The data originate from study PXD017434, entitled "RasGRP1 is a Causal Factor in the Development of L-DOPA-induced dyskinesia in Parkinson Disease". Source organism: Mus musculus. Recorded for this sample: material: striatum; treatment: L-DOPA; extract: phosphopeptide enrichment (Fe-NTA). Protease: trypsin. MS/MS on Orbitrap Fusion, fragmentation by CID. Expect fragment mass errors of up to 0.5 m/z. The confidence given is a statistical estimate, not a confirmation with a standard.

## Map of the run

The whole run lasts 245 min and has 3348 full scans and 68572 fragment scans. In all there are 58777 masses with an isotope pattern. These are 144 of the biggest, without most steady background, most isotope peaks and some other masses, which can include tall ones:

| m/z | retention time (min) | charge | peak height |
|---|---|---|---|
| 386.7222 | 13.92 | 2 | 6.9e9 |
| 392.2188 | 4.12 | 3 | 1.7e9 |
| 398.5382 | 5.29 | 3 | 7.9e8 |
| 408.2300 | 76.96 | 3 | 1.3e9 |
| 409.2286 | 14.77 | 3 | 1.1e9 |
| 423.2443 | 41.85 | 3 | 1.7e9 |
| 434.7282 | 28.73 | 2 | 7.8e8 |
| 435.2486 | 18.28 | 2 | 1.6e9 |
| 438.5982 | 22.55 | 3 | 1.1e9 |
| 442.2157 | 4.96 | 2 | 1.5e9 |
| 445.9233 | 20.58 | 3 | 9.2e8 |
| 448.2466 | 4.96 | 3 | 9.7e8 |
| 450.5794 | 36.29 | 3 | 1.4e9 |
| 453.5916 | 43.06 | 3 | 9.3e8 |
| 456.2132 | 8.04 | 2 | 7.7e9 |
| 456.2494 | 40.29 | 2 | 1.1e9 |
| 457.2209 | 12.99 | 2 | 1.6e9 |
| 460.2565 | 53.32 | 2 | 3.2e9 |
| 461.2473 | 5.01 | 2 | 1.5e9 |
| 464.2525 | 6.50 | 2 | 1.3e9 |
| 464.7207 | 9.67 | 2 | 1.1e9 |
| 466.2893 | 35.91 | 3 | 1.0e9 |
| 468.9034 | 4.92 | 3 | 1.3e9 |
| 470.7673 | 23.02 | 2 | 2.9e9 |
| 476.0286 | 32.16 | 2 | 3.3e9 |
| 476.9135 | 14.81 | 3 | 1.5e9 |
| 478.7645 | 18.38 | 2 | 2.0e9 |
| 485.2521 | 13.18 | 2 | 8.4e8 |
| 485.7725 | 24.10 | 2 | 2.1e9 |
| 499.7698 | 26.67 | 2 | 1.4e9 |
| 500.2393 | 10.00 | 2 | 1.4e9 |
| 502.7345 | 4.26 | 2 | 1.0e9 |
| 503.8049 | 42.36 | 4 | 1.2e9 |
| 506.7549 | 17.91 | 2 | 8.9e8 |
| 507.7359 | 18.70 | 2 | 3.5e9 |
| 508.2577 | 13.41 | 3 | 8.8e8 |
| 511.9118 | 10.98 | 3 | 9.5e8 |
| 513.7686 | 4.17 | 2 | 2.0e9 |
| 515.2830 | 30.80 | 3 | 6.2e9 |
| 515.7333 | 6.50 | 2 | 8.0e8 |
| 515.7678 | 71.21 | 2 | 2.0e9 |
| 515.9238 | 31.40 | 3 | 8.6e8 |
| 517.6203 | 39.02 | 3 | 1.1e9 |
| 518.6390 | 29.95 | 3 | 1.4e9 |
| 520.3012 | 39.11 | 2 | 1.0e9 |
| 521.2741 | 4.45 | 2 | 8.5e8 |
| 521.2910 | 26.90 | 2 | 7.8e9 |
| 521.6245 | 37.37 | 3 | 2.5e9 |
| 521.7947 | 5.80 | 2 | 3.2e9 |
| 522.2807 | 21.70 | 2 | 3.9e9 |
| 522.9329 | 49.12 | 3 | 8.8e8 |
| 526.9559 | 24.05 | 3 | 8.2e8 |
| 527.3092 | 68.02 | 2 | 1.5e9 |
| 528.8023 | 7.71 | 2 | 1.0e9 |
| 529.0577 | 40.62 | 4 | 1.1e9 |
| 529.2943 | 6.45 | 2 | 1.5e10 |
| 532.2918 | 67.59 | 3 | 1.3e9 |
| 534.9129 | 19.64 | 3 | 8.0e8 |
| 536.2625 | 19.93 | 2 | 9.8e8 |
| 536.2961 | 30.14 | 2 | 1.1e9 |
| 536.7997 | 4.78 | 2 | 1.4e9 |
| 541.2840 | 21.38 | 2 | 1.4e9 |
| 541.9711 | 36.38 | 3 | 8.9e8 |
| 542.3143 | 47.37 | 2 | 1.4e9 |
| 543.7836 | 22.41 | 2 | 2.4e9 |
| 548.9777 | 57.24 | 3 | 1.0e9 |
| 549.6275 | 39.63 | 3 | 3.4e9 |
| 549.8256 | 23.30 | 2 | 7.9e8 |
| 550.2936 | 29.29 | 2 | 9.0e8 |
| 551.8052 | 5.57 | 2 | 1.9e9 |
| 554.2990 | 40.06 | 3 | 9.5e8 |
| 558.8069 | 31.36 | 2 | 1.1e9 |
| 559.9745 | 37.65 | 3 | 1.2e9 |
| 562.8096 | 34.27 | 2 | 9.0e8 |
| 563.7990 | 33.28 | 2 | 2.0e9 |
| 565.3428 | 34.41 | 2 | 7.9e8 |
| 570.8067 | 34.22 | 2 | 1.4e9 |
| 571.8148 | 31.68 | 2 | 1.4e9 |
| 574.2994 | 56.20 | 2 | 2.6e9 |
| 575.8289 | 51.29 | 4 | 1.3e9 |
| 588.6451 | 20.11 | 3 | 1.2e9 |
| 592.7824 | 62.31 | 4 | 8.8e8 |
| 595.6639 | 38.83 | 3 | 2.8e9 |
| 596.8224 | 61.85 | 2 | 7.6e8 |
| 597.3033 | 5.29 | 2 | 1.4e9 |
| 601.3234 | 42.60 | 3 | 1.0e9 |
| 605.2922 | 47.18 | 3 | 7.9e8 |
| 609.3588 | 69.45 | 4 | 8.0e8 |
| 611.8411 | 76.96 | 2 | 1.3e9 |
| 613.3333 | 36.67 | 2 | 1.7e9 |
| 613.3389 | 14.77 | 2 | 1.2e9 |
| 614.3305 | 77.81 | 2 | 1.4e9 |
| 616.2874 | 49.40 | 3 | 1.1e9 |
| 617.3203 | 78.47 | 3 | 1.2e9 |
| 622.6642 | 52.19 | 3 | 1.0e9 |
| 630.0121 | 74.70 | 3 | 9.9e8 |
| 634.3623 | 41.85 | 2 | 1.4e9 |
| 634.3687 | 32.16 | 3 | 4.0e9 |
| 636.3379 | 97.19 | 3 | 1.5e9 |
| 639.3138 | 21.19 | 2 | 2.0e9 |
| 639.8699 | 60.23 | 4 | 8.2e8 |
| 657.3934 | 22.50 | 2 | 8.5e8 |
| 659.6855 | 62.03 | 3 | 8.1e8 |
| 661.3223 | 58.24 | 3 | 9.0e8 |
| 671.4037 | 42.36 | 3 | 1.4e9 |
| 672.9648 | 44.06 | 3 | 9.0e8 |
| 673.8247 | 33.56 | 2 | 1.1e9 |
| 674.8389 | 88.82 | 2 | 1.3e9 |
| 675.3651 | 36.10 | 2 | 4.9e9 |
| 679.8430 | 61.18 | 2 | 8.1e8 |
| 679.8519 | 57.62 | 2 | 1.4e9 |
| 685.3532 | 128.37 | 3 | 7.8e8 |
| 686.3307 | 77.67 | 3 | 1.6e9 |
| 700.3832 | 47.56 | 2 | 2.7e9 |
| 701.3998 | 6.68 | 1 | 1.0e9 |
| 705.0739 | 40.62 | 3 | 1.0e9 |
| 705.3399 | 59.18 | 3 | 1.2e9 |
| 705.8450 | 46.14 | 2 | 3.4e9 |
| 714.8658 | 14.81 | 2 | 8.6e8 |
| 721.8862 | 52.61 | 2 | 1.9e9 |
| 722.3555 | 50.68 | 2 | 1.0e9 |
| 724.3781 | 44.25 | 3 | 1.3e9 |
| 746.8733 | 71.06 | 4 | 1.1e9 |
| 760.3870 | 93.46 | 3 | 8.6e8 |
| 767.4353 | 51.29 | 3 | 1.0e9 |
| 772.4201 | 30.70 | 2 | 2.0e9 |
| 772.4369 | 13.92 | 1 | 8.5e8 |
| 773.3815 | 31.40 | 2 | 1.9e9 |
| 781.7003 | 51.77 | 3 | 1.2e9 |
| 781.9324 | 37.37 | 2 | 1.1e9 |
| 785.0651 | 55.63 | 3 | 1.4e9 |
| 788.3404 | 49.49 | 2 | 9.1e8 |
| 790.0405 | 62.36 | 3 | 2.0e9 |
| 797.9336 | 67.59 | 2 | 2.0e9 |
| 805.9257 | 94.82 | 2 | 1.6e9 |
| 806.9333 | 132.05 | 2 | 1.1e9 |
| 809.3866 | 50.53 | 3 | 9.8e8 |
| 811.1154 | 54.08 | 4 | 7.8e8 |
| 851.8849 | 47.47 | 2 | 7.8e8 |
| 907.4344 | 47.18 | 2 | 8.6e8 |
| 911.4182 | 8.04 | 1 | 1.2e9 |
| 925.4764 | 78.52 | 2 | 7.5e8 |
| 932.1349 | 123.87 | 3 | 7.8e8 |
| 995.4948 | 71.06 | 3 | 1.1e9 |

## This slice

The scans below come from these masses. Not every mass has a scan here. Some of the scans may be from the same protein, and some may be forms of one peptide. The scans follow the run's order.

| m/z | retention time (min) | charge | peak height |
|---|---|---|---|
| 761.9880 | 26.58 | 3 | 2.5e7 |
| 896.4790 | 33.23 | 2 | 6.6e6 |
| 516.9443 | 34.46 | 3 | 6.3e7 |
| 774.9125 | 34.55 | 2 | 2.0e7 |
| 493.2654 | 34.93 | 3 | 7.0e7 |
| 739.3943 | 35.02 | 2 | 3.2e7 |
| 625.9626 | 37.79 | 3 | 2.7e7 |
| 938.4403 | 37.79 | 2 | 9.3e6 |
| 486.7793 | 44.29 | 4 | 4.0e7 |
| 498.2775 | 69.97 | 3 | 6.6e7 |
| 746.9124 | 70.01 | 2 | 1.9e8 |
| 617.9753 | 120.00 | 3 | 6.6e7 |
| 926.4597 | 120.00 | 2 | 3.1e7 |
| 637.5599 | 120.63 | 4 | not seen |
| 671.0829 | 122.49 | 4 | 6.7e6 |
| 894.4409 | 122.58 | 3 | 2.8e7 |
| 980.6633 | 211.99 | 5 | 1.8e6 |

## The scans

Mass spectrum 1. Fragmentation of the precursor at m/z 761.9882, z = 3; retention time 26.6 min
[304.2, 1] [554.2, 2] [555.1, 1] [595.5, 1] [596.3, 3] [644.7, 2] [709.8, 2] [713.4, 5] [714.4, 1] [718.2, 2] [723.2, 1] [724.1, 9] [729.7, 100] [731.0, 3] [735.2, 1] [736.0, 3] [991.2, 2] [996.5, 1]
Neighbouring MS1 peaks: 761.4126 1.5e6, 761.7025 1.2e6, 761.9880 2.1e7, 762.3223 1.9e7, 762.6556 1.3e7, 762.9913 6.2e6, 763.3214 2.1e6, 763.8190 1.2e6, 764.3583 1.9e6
Labelled peaks: b14++ 991.2 | precursor-H3PO4+++ 729.7
Potential peptides:
1. [TMT6plex]-DSLAHQDT[Phospho]C[Carbamidomethyl]ENDREER - about even, 60%
Protein: Ankyrin-2 (Ank2, Q8C8R3), if the peptide is right

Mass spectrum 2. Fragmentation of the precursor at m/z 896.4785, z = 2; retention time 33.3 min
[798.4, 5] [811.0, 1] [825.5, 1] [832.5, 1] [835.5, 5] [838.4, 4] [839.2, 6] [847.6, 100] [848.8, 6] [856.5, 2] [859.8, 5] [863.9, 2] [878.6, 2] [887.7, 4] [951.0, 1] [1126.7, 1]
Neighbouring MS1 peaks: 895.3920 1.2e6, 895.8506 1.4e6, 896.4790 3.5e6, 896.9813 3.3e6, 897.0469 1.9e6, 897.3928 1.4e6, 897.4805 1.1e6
Labelled peaks: b5-H3PO4 835.5 | precursor-H3PO4++ 847.6 | precursor-H2O++ 887.7
Potential peptides:
1. [TMT6plex]-NERHS[Phospho]PVSSLK[TMT6plex] - about even, 55%
Protein: Ankyrin-2 (Ank2, Q8C8R3), if the peptide is right

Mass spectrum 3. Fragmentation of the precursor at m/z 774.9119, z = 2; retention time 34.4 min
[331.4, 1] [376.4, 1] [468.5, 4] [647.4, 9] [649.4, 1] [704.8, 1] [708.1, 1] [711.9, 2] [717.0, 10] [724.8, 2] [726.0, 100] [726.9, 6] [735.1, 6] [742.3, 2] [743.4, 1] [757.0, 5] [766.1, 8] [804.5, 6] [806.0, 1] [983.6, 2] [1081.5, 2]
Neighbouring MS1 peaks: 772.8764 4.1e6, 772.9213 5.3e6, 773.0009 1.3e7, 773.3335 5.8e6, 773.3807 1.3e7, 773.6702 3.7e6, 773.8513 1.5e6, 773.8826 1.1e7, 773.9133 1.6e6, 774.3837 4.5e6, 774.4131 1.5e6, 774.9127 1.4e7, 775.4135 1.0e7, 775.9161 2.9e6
Labelled peaks: y1 +K[TMT6plex] 376.4 | y4 +PSS 647.4 | y8 1081.5 | b2 +[TMT6plex]-TH 468.5 | y8-H3PO4 983.6 | b6-H3PO4 804.5 | precursor-H3PO4++ 726.0 | precursor-H2O++ 766.1
Potential peptides:
1. [TMT6plex]-THPAVS[Phospho]PSSK[TMT6plex] - highly likely, 95%
Protein: Ankyrin-2 (Ank2, Q8C8R3)

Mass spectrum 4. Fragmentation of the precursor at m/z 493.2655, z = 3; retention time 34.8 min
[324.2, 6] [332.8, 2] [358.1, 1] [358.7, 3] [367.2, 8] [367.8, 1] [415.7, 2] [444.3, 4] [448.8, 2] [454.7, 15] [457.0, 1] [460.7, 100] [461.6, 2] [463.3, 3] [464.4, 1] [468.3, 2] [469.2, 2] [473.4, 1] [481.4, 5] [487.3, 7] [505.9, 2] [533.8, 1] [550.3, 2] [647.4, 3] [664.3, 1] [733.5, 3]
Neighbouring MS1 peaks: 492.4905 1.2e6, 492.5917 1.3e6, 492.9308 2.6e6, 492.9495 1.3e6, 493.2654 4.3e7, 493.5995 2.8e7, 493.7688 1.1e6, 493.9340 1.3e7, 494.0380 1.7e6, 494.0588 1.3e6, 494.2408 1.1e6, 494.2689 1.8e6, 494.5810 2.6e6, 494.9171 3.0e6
Labelled peaks: y2 +SK[TMT6plex] 463.3 | y4 +PS 647.4 | b2 +[TMT6plex]-HT 468.3 | y5-H3PO4++ 358.7 | b5-H3PO4 733.5 | precursor-H3PO4+++ 460.7 | precursor-H2O+++ 487.3
Potential peptides:
1. [TMT6plex]-HTPVS[Phospho]PSSK[TMT6plex] - almost certain, 99%
Protein: Ankyrin-2 (Ank2, Q8C8R3)

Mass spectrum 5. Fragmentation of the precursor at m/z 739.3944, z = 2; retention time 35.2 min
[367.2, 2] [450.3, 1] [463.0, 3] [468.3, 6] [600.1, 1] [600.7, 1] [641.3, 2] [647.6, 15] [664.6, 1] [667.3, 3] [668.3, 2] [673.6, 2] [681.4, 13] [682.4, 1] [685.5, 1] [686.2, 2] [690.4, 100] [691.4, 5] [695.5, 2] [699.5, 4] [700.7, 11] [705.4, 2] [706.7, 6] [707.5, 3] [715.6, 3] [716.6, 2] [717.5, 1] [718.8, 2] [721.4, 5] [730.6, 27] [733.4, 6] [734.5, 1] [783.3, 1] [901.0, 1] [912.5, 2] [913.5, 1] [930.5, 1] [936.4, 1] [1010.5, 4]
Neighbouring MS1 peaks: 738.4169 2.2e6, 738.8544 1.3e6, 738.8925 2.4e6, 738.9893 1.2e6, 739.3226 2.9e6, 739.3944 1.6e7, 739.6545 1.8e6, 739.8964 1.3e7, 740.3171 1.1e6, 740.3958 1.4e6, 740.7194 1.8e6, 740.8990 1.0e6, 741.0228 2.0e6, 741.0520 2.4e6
Labelled peaks: y7 1010.5 | b2 +[TMT6plex]-HT 468.3 | b5-H3PO4 733.4 | precursor-H3PO4++ 690.4 | precursor-H2O++ 730.6 | b5-H3PO4 M+1 734.5
Potential peptides:
1. [TMT6plex]-HTPVS[Phospho]PSSK[TMT6plex] - highly likely, 90%
Protein: Ankyrin-2 (Ank2, Q8C8R3)

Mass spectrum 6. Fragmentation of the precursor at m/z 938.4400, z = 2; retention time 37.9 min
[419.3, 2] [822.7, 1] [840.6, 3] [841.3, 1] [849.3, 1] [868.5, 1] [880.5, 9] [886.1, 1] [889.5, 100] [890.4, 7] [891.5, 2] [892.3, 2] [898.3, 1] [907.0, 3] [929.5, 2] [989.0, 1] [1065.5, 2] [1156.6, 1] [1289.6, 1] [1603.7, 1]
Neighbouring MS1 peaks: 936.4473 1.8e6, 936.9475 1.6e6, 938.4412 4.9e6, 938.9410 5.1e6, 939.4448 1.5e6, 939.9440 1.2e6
Labelled peaks: y3 +EDR 419.3 | y9 1065.5 | b6 1156.6 | b4-H2O 880.5 | b5-H3PO4 929.5 | b11-H3PO4 1603.7 | precursor-H3PO4++ 889.5
Potential peptides:
1. [TMT6plex]-K[TMT6plex]GS[Phospho]SEESVDEDR - highly likely, 90%
2. [TMT6plex]-K[TMT6plex]GSS[Phospho]EESVDEDR - less likely, 10%
The doubt is over which residue is modified.
Protein: Ankyrin-2 (Ank2, Q8C8R3)

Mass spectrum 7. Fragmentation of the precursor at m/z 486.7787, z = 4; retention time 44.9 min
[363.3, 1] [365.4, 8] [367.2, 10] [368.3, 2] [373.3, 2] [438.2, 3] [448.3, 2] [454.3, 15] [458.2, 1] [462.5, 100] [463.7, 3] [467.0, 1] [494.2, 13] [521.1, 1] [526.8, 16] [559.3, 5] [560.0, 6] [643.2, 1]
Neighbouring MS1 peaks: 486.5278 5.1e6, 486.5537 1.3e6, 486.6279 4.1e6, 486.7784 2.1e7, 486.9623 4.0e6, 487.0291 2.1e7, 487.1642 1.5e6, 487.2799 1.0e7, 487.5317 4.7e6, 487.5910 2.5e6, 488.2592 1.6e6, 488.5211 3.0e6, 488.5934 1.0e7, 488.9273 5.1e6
Labelled peaks: y6++ 559.3 | y6+++ 373.3 | y10+++ 526.8 | b1 +[TMT6plex]-H 367.2 | b5-H3PO4++ 365.4 | b9-H3PO4+++ 448.3 | y10-H3PO4+++ or y9+++ 494.2 | precursor-H3PO4++++ 462.5 | b1 M+1 368.3
Potential peptides:
1. [TMT6plex]-HPPVS[Phospho]PGK[TMT6plex]TEK[TMT6plex] - highly likely, 95%
Protein: Ankyrin-2 (Ank2, Q8C8R3)

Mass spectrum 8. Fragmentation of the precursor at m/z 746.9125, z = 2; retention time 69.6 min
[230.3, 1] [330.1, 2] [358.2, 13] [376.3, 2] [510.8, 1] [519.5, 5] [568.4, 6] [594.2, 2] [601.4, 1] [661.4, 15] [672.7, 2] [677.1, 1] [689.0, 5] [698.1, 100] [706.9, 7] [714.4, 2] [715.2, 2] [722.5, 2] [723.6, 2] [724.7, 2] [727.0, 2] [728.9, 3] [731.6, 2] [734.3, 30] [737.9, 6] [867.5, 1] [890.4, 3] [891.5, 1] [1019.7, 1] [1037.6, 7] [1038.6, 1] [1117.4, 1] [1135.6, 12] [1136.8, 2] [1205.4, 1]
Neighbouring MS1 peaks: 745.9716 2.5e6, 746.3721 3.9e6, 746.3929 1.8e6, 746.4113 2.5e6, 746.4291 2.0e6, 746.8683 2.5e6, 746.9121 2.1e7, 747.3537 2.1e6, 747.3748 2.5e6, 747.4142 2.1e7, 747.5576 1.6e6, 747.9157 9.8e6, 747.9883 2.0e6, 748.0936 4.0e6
Labelled peaks: y1 +K[TMT6plex] 376.3 | y4 +PTS 661.4 | y8 1135.6 | y8++ 568.4 | b1 +[TMT6plex]-Q 358.2 | y8-H3PO4 1037.6 | y8-H3PO4++ 519.5 | b5-H3PO4 734.3 | b8-H3PO4 1019.7 | precursor-H3PO4++ 698.1 | precursor-H2O++ 737.9
Potential peptides:
1. [TMT6plex]-QPPIS[Phospho]PTSK[TMT6plex] - almost certain, 98%
Protein: Ankyrin-2 (Ank2, Q8C8R3)

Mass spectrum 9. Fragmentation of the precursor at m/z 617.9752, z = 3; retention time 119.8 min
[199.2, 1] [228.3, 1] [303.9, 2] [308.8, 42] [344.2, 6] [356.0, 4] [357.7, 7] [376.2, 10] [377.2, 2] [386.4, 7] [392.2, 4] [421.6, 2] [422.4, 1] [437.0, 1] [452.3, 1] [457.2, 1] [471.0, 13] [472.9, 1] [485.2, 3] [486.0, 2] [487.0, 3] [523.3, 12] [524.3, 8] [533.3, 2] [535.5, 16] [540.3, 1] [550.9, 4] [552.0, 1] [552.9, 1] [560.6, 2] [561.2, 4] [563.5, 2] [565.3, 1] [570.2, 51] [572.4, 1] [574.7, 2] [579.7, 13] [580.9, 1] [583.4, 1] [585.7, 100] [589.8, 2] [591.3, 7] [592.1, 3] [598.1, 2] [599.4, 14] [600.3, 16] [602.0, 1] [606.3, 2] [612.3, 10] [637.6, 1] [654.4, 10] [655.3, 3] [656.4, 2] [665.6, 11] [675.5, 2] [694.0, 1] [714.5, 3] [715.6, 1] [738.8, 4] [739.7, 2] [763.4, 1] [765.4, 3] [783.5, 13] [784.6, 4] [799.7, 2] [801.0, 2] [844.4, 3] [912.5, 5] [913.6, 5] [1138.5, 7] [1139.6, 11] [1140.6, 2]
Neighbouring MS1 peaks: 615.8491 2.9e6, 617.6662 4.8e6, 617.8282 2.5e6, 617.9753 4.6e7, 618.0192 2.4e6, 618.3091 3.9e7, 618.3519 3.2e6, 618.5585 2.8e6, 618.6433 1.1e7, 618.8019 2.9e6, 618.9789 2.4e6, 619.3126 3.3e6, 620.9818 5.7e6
Labelled peaks: y1 +K[TMT6plex] 376.2 | y2 +F 523.3 | y3 +M 654.4 | y4 +E 783.5 | y4++ 392.2 | y5 +E 912.5 | y7 +PE 1138.5 | y7++ 570.2 | b1 +[TMT6plex]-R 386.4 | b2 +F 533.3 | b3 +T[Phospho] 714.5 | b5++ +PE 471.0 | b6++ +E 535.5 | b8++ +EM 665.6 | b9++ +F 738.8 | y4-H2O 765.4 | b3-H3PO4++ 308.8 | b7-H3PO4++ 550.9 | precursor-H3PO4+++ 585.7 | precursor-H2O+++ 612.3 | y1 M+1 377.2 | y3 M+1 655.3 | b3 M+1 715.6 | y4 M+1 784.6
Potential peptides:
1. [TMT6plex]-RFT[Phospho]PEEEMFK[TMT6plex] - almost certain, 99%
Protein: Ankyrin-2 (Ank2, Q8C8R3)

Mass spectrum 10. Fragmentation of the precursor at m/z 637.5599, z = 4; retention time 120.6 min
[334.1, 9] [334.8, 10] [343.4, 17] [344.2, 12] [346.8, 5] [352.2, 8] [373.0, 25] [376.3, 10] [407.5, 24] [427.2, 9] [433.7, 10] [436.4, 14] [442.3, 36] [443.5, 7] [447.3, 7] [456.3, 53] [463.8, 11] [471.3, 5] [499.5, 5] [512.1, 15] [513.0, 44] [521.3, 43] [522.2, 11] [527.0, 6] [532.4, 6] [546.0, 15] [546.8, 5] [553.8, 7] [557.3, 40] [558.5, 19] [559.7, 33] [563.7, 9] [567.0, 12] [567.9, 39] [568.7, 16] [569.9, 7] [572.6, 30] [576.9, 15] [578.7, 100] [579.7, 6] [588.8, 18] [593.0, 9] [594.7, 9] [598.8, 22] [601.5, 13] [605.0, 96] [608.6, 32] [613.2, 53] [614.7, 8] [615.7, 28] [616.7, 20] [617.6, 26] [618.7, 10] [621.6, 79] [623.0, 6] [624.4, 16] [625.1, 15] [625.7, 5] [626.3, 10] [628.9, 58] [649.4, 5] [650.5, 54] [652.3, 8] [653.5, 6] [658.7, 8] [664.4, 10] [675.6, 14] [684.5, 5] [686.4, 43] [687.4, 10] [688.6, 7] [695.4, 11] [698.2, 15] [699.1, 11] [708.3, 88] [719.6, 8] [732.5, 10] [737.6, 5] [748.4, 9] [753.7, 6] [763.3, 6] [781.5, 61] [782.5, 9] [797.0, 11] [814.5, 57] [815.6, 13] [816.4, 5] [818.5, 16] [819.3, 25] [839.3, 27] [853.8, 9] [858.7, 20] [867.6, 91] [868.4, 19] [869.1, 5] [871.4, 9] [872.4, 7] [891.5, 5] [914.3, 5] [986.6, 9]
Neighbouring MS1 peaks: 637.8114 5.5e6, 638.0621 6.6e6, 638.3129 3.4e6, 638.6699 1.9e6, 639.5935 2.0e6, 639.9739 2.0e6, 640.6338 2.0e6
Labelled peaks: y1 +K[TMT6plex] 376.3 | y2 +R 532.4 | y5++ +S[Phospho]PD 456.3 | y6++ +I 513.0 | y8++ +FQ 650.5 | y9++ +D 708.3 | y10++ +M[Oxidation] 781.5 | y10+++ 521.3 | y11+++ +D 559.7 | y12++ +G 867.6 | y12+++ 578.7 | y13+++ +Q 621.6 | b1 +[TMT6plex]-I 343.4 | b2 +V 442.3 | b3 +D 557.3 | b4 +E 686.4 | b5 +Q 814.5 | b6 +G 871.4 | b7 +D 986.6 | b9++ +M[Oxidation]D 625.1 | b10++ +F 698.2 | precursor-H3PO4++++ 613.2 | b2 M+1 443.5 | b3 M+1 558.5 | b4 M+1 687.4 | b5 M+1 815.6
Potential peptides:
1. [TMT6plex]-IVDEQGDM[Oxidation]DFQIS[Phospho]PDRK[TMT6plex] - almost certain, 99%
Protein: Ankyrin-2 (Ank2, Q8C8R3)

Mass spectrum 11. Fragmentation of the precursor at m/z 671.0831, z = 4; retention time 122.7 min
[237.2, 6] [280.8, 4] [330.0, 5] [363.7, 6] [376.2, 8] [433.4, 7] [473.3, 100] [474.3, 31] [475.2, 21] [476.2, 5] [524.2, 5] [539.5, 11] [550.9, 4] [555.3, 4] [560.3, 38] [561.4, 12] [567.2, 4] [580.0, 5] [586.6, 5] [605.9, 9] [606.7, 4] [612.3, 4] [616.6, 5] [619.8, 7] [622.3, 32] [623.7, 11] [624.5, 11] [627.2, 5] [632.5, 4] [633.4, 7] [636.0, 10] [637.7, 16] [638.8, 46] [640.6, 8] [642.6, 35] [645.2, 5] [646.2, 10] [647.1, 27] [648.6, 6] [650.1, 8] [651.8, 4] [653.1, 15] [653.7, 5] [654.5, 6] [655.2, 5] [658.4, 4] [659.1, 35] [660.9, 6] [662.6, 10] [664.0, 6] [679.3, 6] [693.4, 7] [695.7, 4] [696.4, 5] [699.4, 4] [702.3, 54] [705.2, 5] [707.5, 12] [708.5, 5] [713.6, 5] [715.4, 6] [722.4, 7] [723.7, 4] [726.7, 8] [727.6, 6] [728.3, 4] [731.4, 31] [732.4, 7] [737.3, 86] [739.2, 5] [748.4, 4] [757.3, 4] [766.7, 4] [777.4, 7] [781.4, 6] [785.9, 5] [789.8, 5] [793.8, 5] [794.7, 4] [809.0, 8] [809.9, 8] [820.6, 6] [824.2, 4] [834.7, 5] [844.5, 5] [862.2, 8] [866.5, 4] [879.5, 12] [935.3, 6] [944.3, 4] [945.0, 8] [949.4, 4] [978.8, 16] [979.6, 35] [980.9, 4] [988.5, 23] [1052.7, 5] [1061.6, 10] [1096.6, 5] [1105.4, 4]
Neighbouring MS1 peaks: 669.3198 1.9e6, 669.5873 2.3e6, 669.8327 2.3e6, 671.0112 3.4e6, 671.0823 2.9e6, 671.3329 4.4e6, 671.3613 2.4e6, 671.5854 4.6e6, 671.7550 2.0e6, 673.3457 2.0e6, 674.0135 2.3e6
Labelled peaks: y1 +K[TMT6plex] 376.2 | y2 +P 473.3 | y3 +S 560.3 | y4 +F 707.5 | b5 737.3 | b6 +E 866.5 | b9++ +T[Phospho]PE 637.7 | b11++ +TS 731.4 | b17++ 1061.6 | b7-H3PO4 949.4 | b10-H3PO4++ 638.8 | y2 M+1 474.3 | y3 M+1 561.4 | y4 M+1 708.5
Potential peptides:
1. [TMT6plex]-HEGLAET[Phospho]PETSPESLSFSPK[TMT6plex] - almost certain, 98%
Protein: Ankyrin-2 (Ank2, Q8C8R3)

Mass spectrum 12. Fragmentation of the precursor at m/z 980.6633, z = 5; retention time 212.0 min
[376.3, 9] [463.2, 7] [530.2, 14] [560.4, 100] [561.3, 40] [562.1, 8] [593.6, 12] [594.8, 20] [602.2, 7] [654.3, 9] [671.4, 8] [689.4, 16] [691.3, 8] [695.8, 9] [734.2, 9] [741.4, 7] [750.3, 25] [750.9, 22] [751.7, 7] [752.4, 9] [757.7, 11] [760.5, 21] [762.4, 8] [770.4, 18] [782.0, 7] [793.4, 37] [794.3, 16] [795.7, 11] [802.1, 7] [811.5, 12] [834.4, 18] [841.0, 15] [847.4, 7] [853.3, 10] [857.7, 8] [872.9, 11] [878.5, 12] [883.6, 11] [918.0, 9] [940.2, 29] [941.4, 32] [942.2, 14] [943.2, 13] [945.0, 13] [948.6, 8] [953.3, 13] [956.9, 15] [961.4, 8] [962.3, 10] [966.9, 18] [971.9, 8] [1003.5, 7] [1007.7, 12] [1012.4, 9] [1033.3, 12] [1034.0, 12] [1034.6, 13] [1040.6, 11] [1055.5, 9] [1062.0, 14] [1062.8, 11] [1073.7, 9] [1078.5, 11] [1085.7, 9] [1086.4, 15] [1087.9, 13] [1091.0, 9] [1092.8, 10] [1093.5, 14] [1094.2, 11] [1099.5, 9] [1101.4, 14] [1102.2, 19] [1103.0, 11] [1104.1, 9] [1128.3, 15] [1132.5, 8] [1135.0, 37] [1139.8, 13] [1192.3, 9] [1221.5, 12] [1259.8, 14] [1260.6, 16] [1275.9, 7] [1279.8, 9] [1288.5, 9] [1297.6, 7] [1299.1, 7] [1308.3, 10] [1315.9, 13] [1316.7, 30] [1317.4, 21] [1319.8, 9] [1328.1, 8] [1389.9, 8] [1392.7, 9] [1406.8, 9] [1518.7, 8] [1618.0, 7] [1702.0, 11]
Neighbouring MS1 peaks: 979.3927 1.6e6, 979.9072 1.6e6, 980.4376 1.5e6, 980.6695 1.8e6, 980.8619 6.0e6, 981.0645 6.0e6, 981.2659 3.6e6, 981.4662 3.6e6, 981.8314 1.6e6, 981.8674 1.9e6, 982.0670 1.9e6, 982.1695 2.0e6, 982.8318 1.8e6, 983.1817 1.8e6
Labelled peaks: y1 +K[TMT6plex] 376.3 | y2 +S 463.2 | y3 +P 560.4 | y4 +E 689.4 | y5 +A 760.5 | y6 +S 847.4 | y18++ 1135.0 | b5 793.4 | b11 1389.9 | b21++ 1259.8 | y4-H2O 671.4 | y10-H2O 1297.6 | b12 or y25++ 1518.7 | y3 M+1 561.3 | b5 M+1 794.3
Potential peptides:
1. [TMT6plex]-FAMDVPVSELAETDENSDPQIIS[Phospho]PYENVPSSSFFSAEPSK[TMT6plex] - about even, 45%
2. [TMT6plex]-FAMDVPVSELAETDENSDPQIISPYENVPSSS[Phospho]FFSAEPSK[TMT6plex] - less likely, 10%
3. [TMT6plex]-FAMDVPVSELAETDENSDPQIISPYENVPSS[Phospho]SFFSAEPSK[TMT6plex] - less likely, 5%
4. [TMT6plex]-FAMDVPVSELAETDENSDPQIISPY[Phospho]ENVPSSSFFSAEPSK[TMT6plex] - less likely, 5%
The doubt is over which residue is modified.
Protein: Ankyrin-2 (Ank2, Q8C8R3), if the peptide is right

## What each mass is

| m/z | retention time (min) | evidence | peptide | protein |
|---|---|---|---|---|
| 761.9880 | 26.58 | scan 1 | [TMT6plex]-DSLAHQDT[Phospho]C[Carbamidomethyl]ENDREER (uncertain) | Ank2, if the peptide is right |
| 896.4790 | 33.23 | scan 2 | [TMT6plex]-NERHS[Phospho]PVSSLK[TMT6plex] (uncertain) | Ank2, if the peptide is right |
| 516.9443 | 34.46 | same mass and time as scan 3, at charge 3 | [TMT6plex]-THPAVS[Phospho]PSSK[TMT6plex] | Ank2 |
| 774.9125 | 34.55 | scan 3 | [TMT6plex]-THPAVS[Phospho]PSSK[TMT6plex] | Ank2 |
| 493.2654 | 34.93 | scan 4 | [TMT6plex]-HTPVS[Phospho]PSSK[TMT6plex] | Ank2 |
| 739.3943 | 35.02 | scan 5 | [TMT6plex]-HTPVS[Phospho]PSSK[TMT6plex] | Ank2 |
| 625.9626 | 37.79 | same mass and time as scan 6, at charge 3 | [TMT6plex]-K[TMT6plex]GS[Phospho]SEESVDEDR (site uncertain) | Ank2 |
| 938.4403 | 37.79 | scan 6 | [TMT6plex]-K[TMT6plex]GS[Phospho]SEESVDEDR (site uncertain) | Ank2 |
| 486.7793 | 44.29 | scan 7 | [TMT6plex]-HPPVS[Phospho]PGK[TMT6plex]TEK[TMT6plex] | Ank2 |
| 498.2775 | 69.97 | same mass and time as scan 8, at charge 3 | [TMT6plex]-QPPIS[Phospho]PTSK[TMT6plex] | Ank2 |
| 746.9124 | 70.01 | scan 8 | [TMT6plex]-QPPIS[Phospho]PTSK[TMT6plex] | Ank2 |
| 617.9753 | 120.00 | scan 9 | [TMT6plex]-RFT[Phospho]PEEEMFK[TMT6plex] | Ank2 |
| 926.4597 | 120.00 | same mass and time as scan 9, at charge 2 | [TMT6plex]-RFT[Phospho]PEEEMFK[TMT6plex] | Ank2 |
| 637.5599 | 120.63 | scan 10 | [TMT6plex]-IVDEQGDM[Oxidation]DFQIS[Phospho]PDRK[TMT6plex] | Ank2 |
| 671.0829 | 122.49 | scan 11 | [TMT6plex]-HEGLAET[Phospho]PETSPESLSFSPK[TMT6plex] | Ank2 |
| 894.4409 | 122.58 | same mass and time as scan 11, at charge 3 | [TMT6plex]-HEGLAET[Phospho]PETSPESLSFSPK[TMT6plex] | Ank2 |
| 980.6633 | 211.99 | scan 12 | [TMT6plex]-FAMDVPVSELAETDENSDPQIIS[Phospho]PYENVPSSSFFSAEPSK[TMT6plex] (only a guess) | Ank2, if the peptide is right |

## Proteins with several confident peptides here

- Scans 3, 4, 5, 6, 7, 8, 9, 10 and 11: 8 peptides of Ankyrin-2 (Ank2, Q8C8R3). These scans cover residues 1697-1708, 1772-1781, 1803-1811, 1885-1895, 1932-1940, 2078-2094, 2196-2215 and 2540-2549 of its 3898 residues. Scans 1, 2 and 12 may belong here too.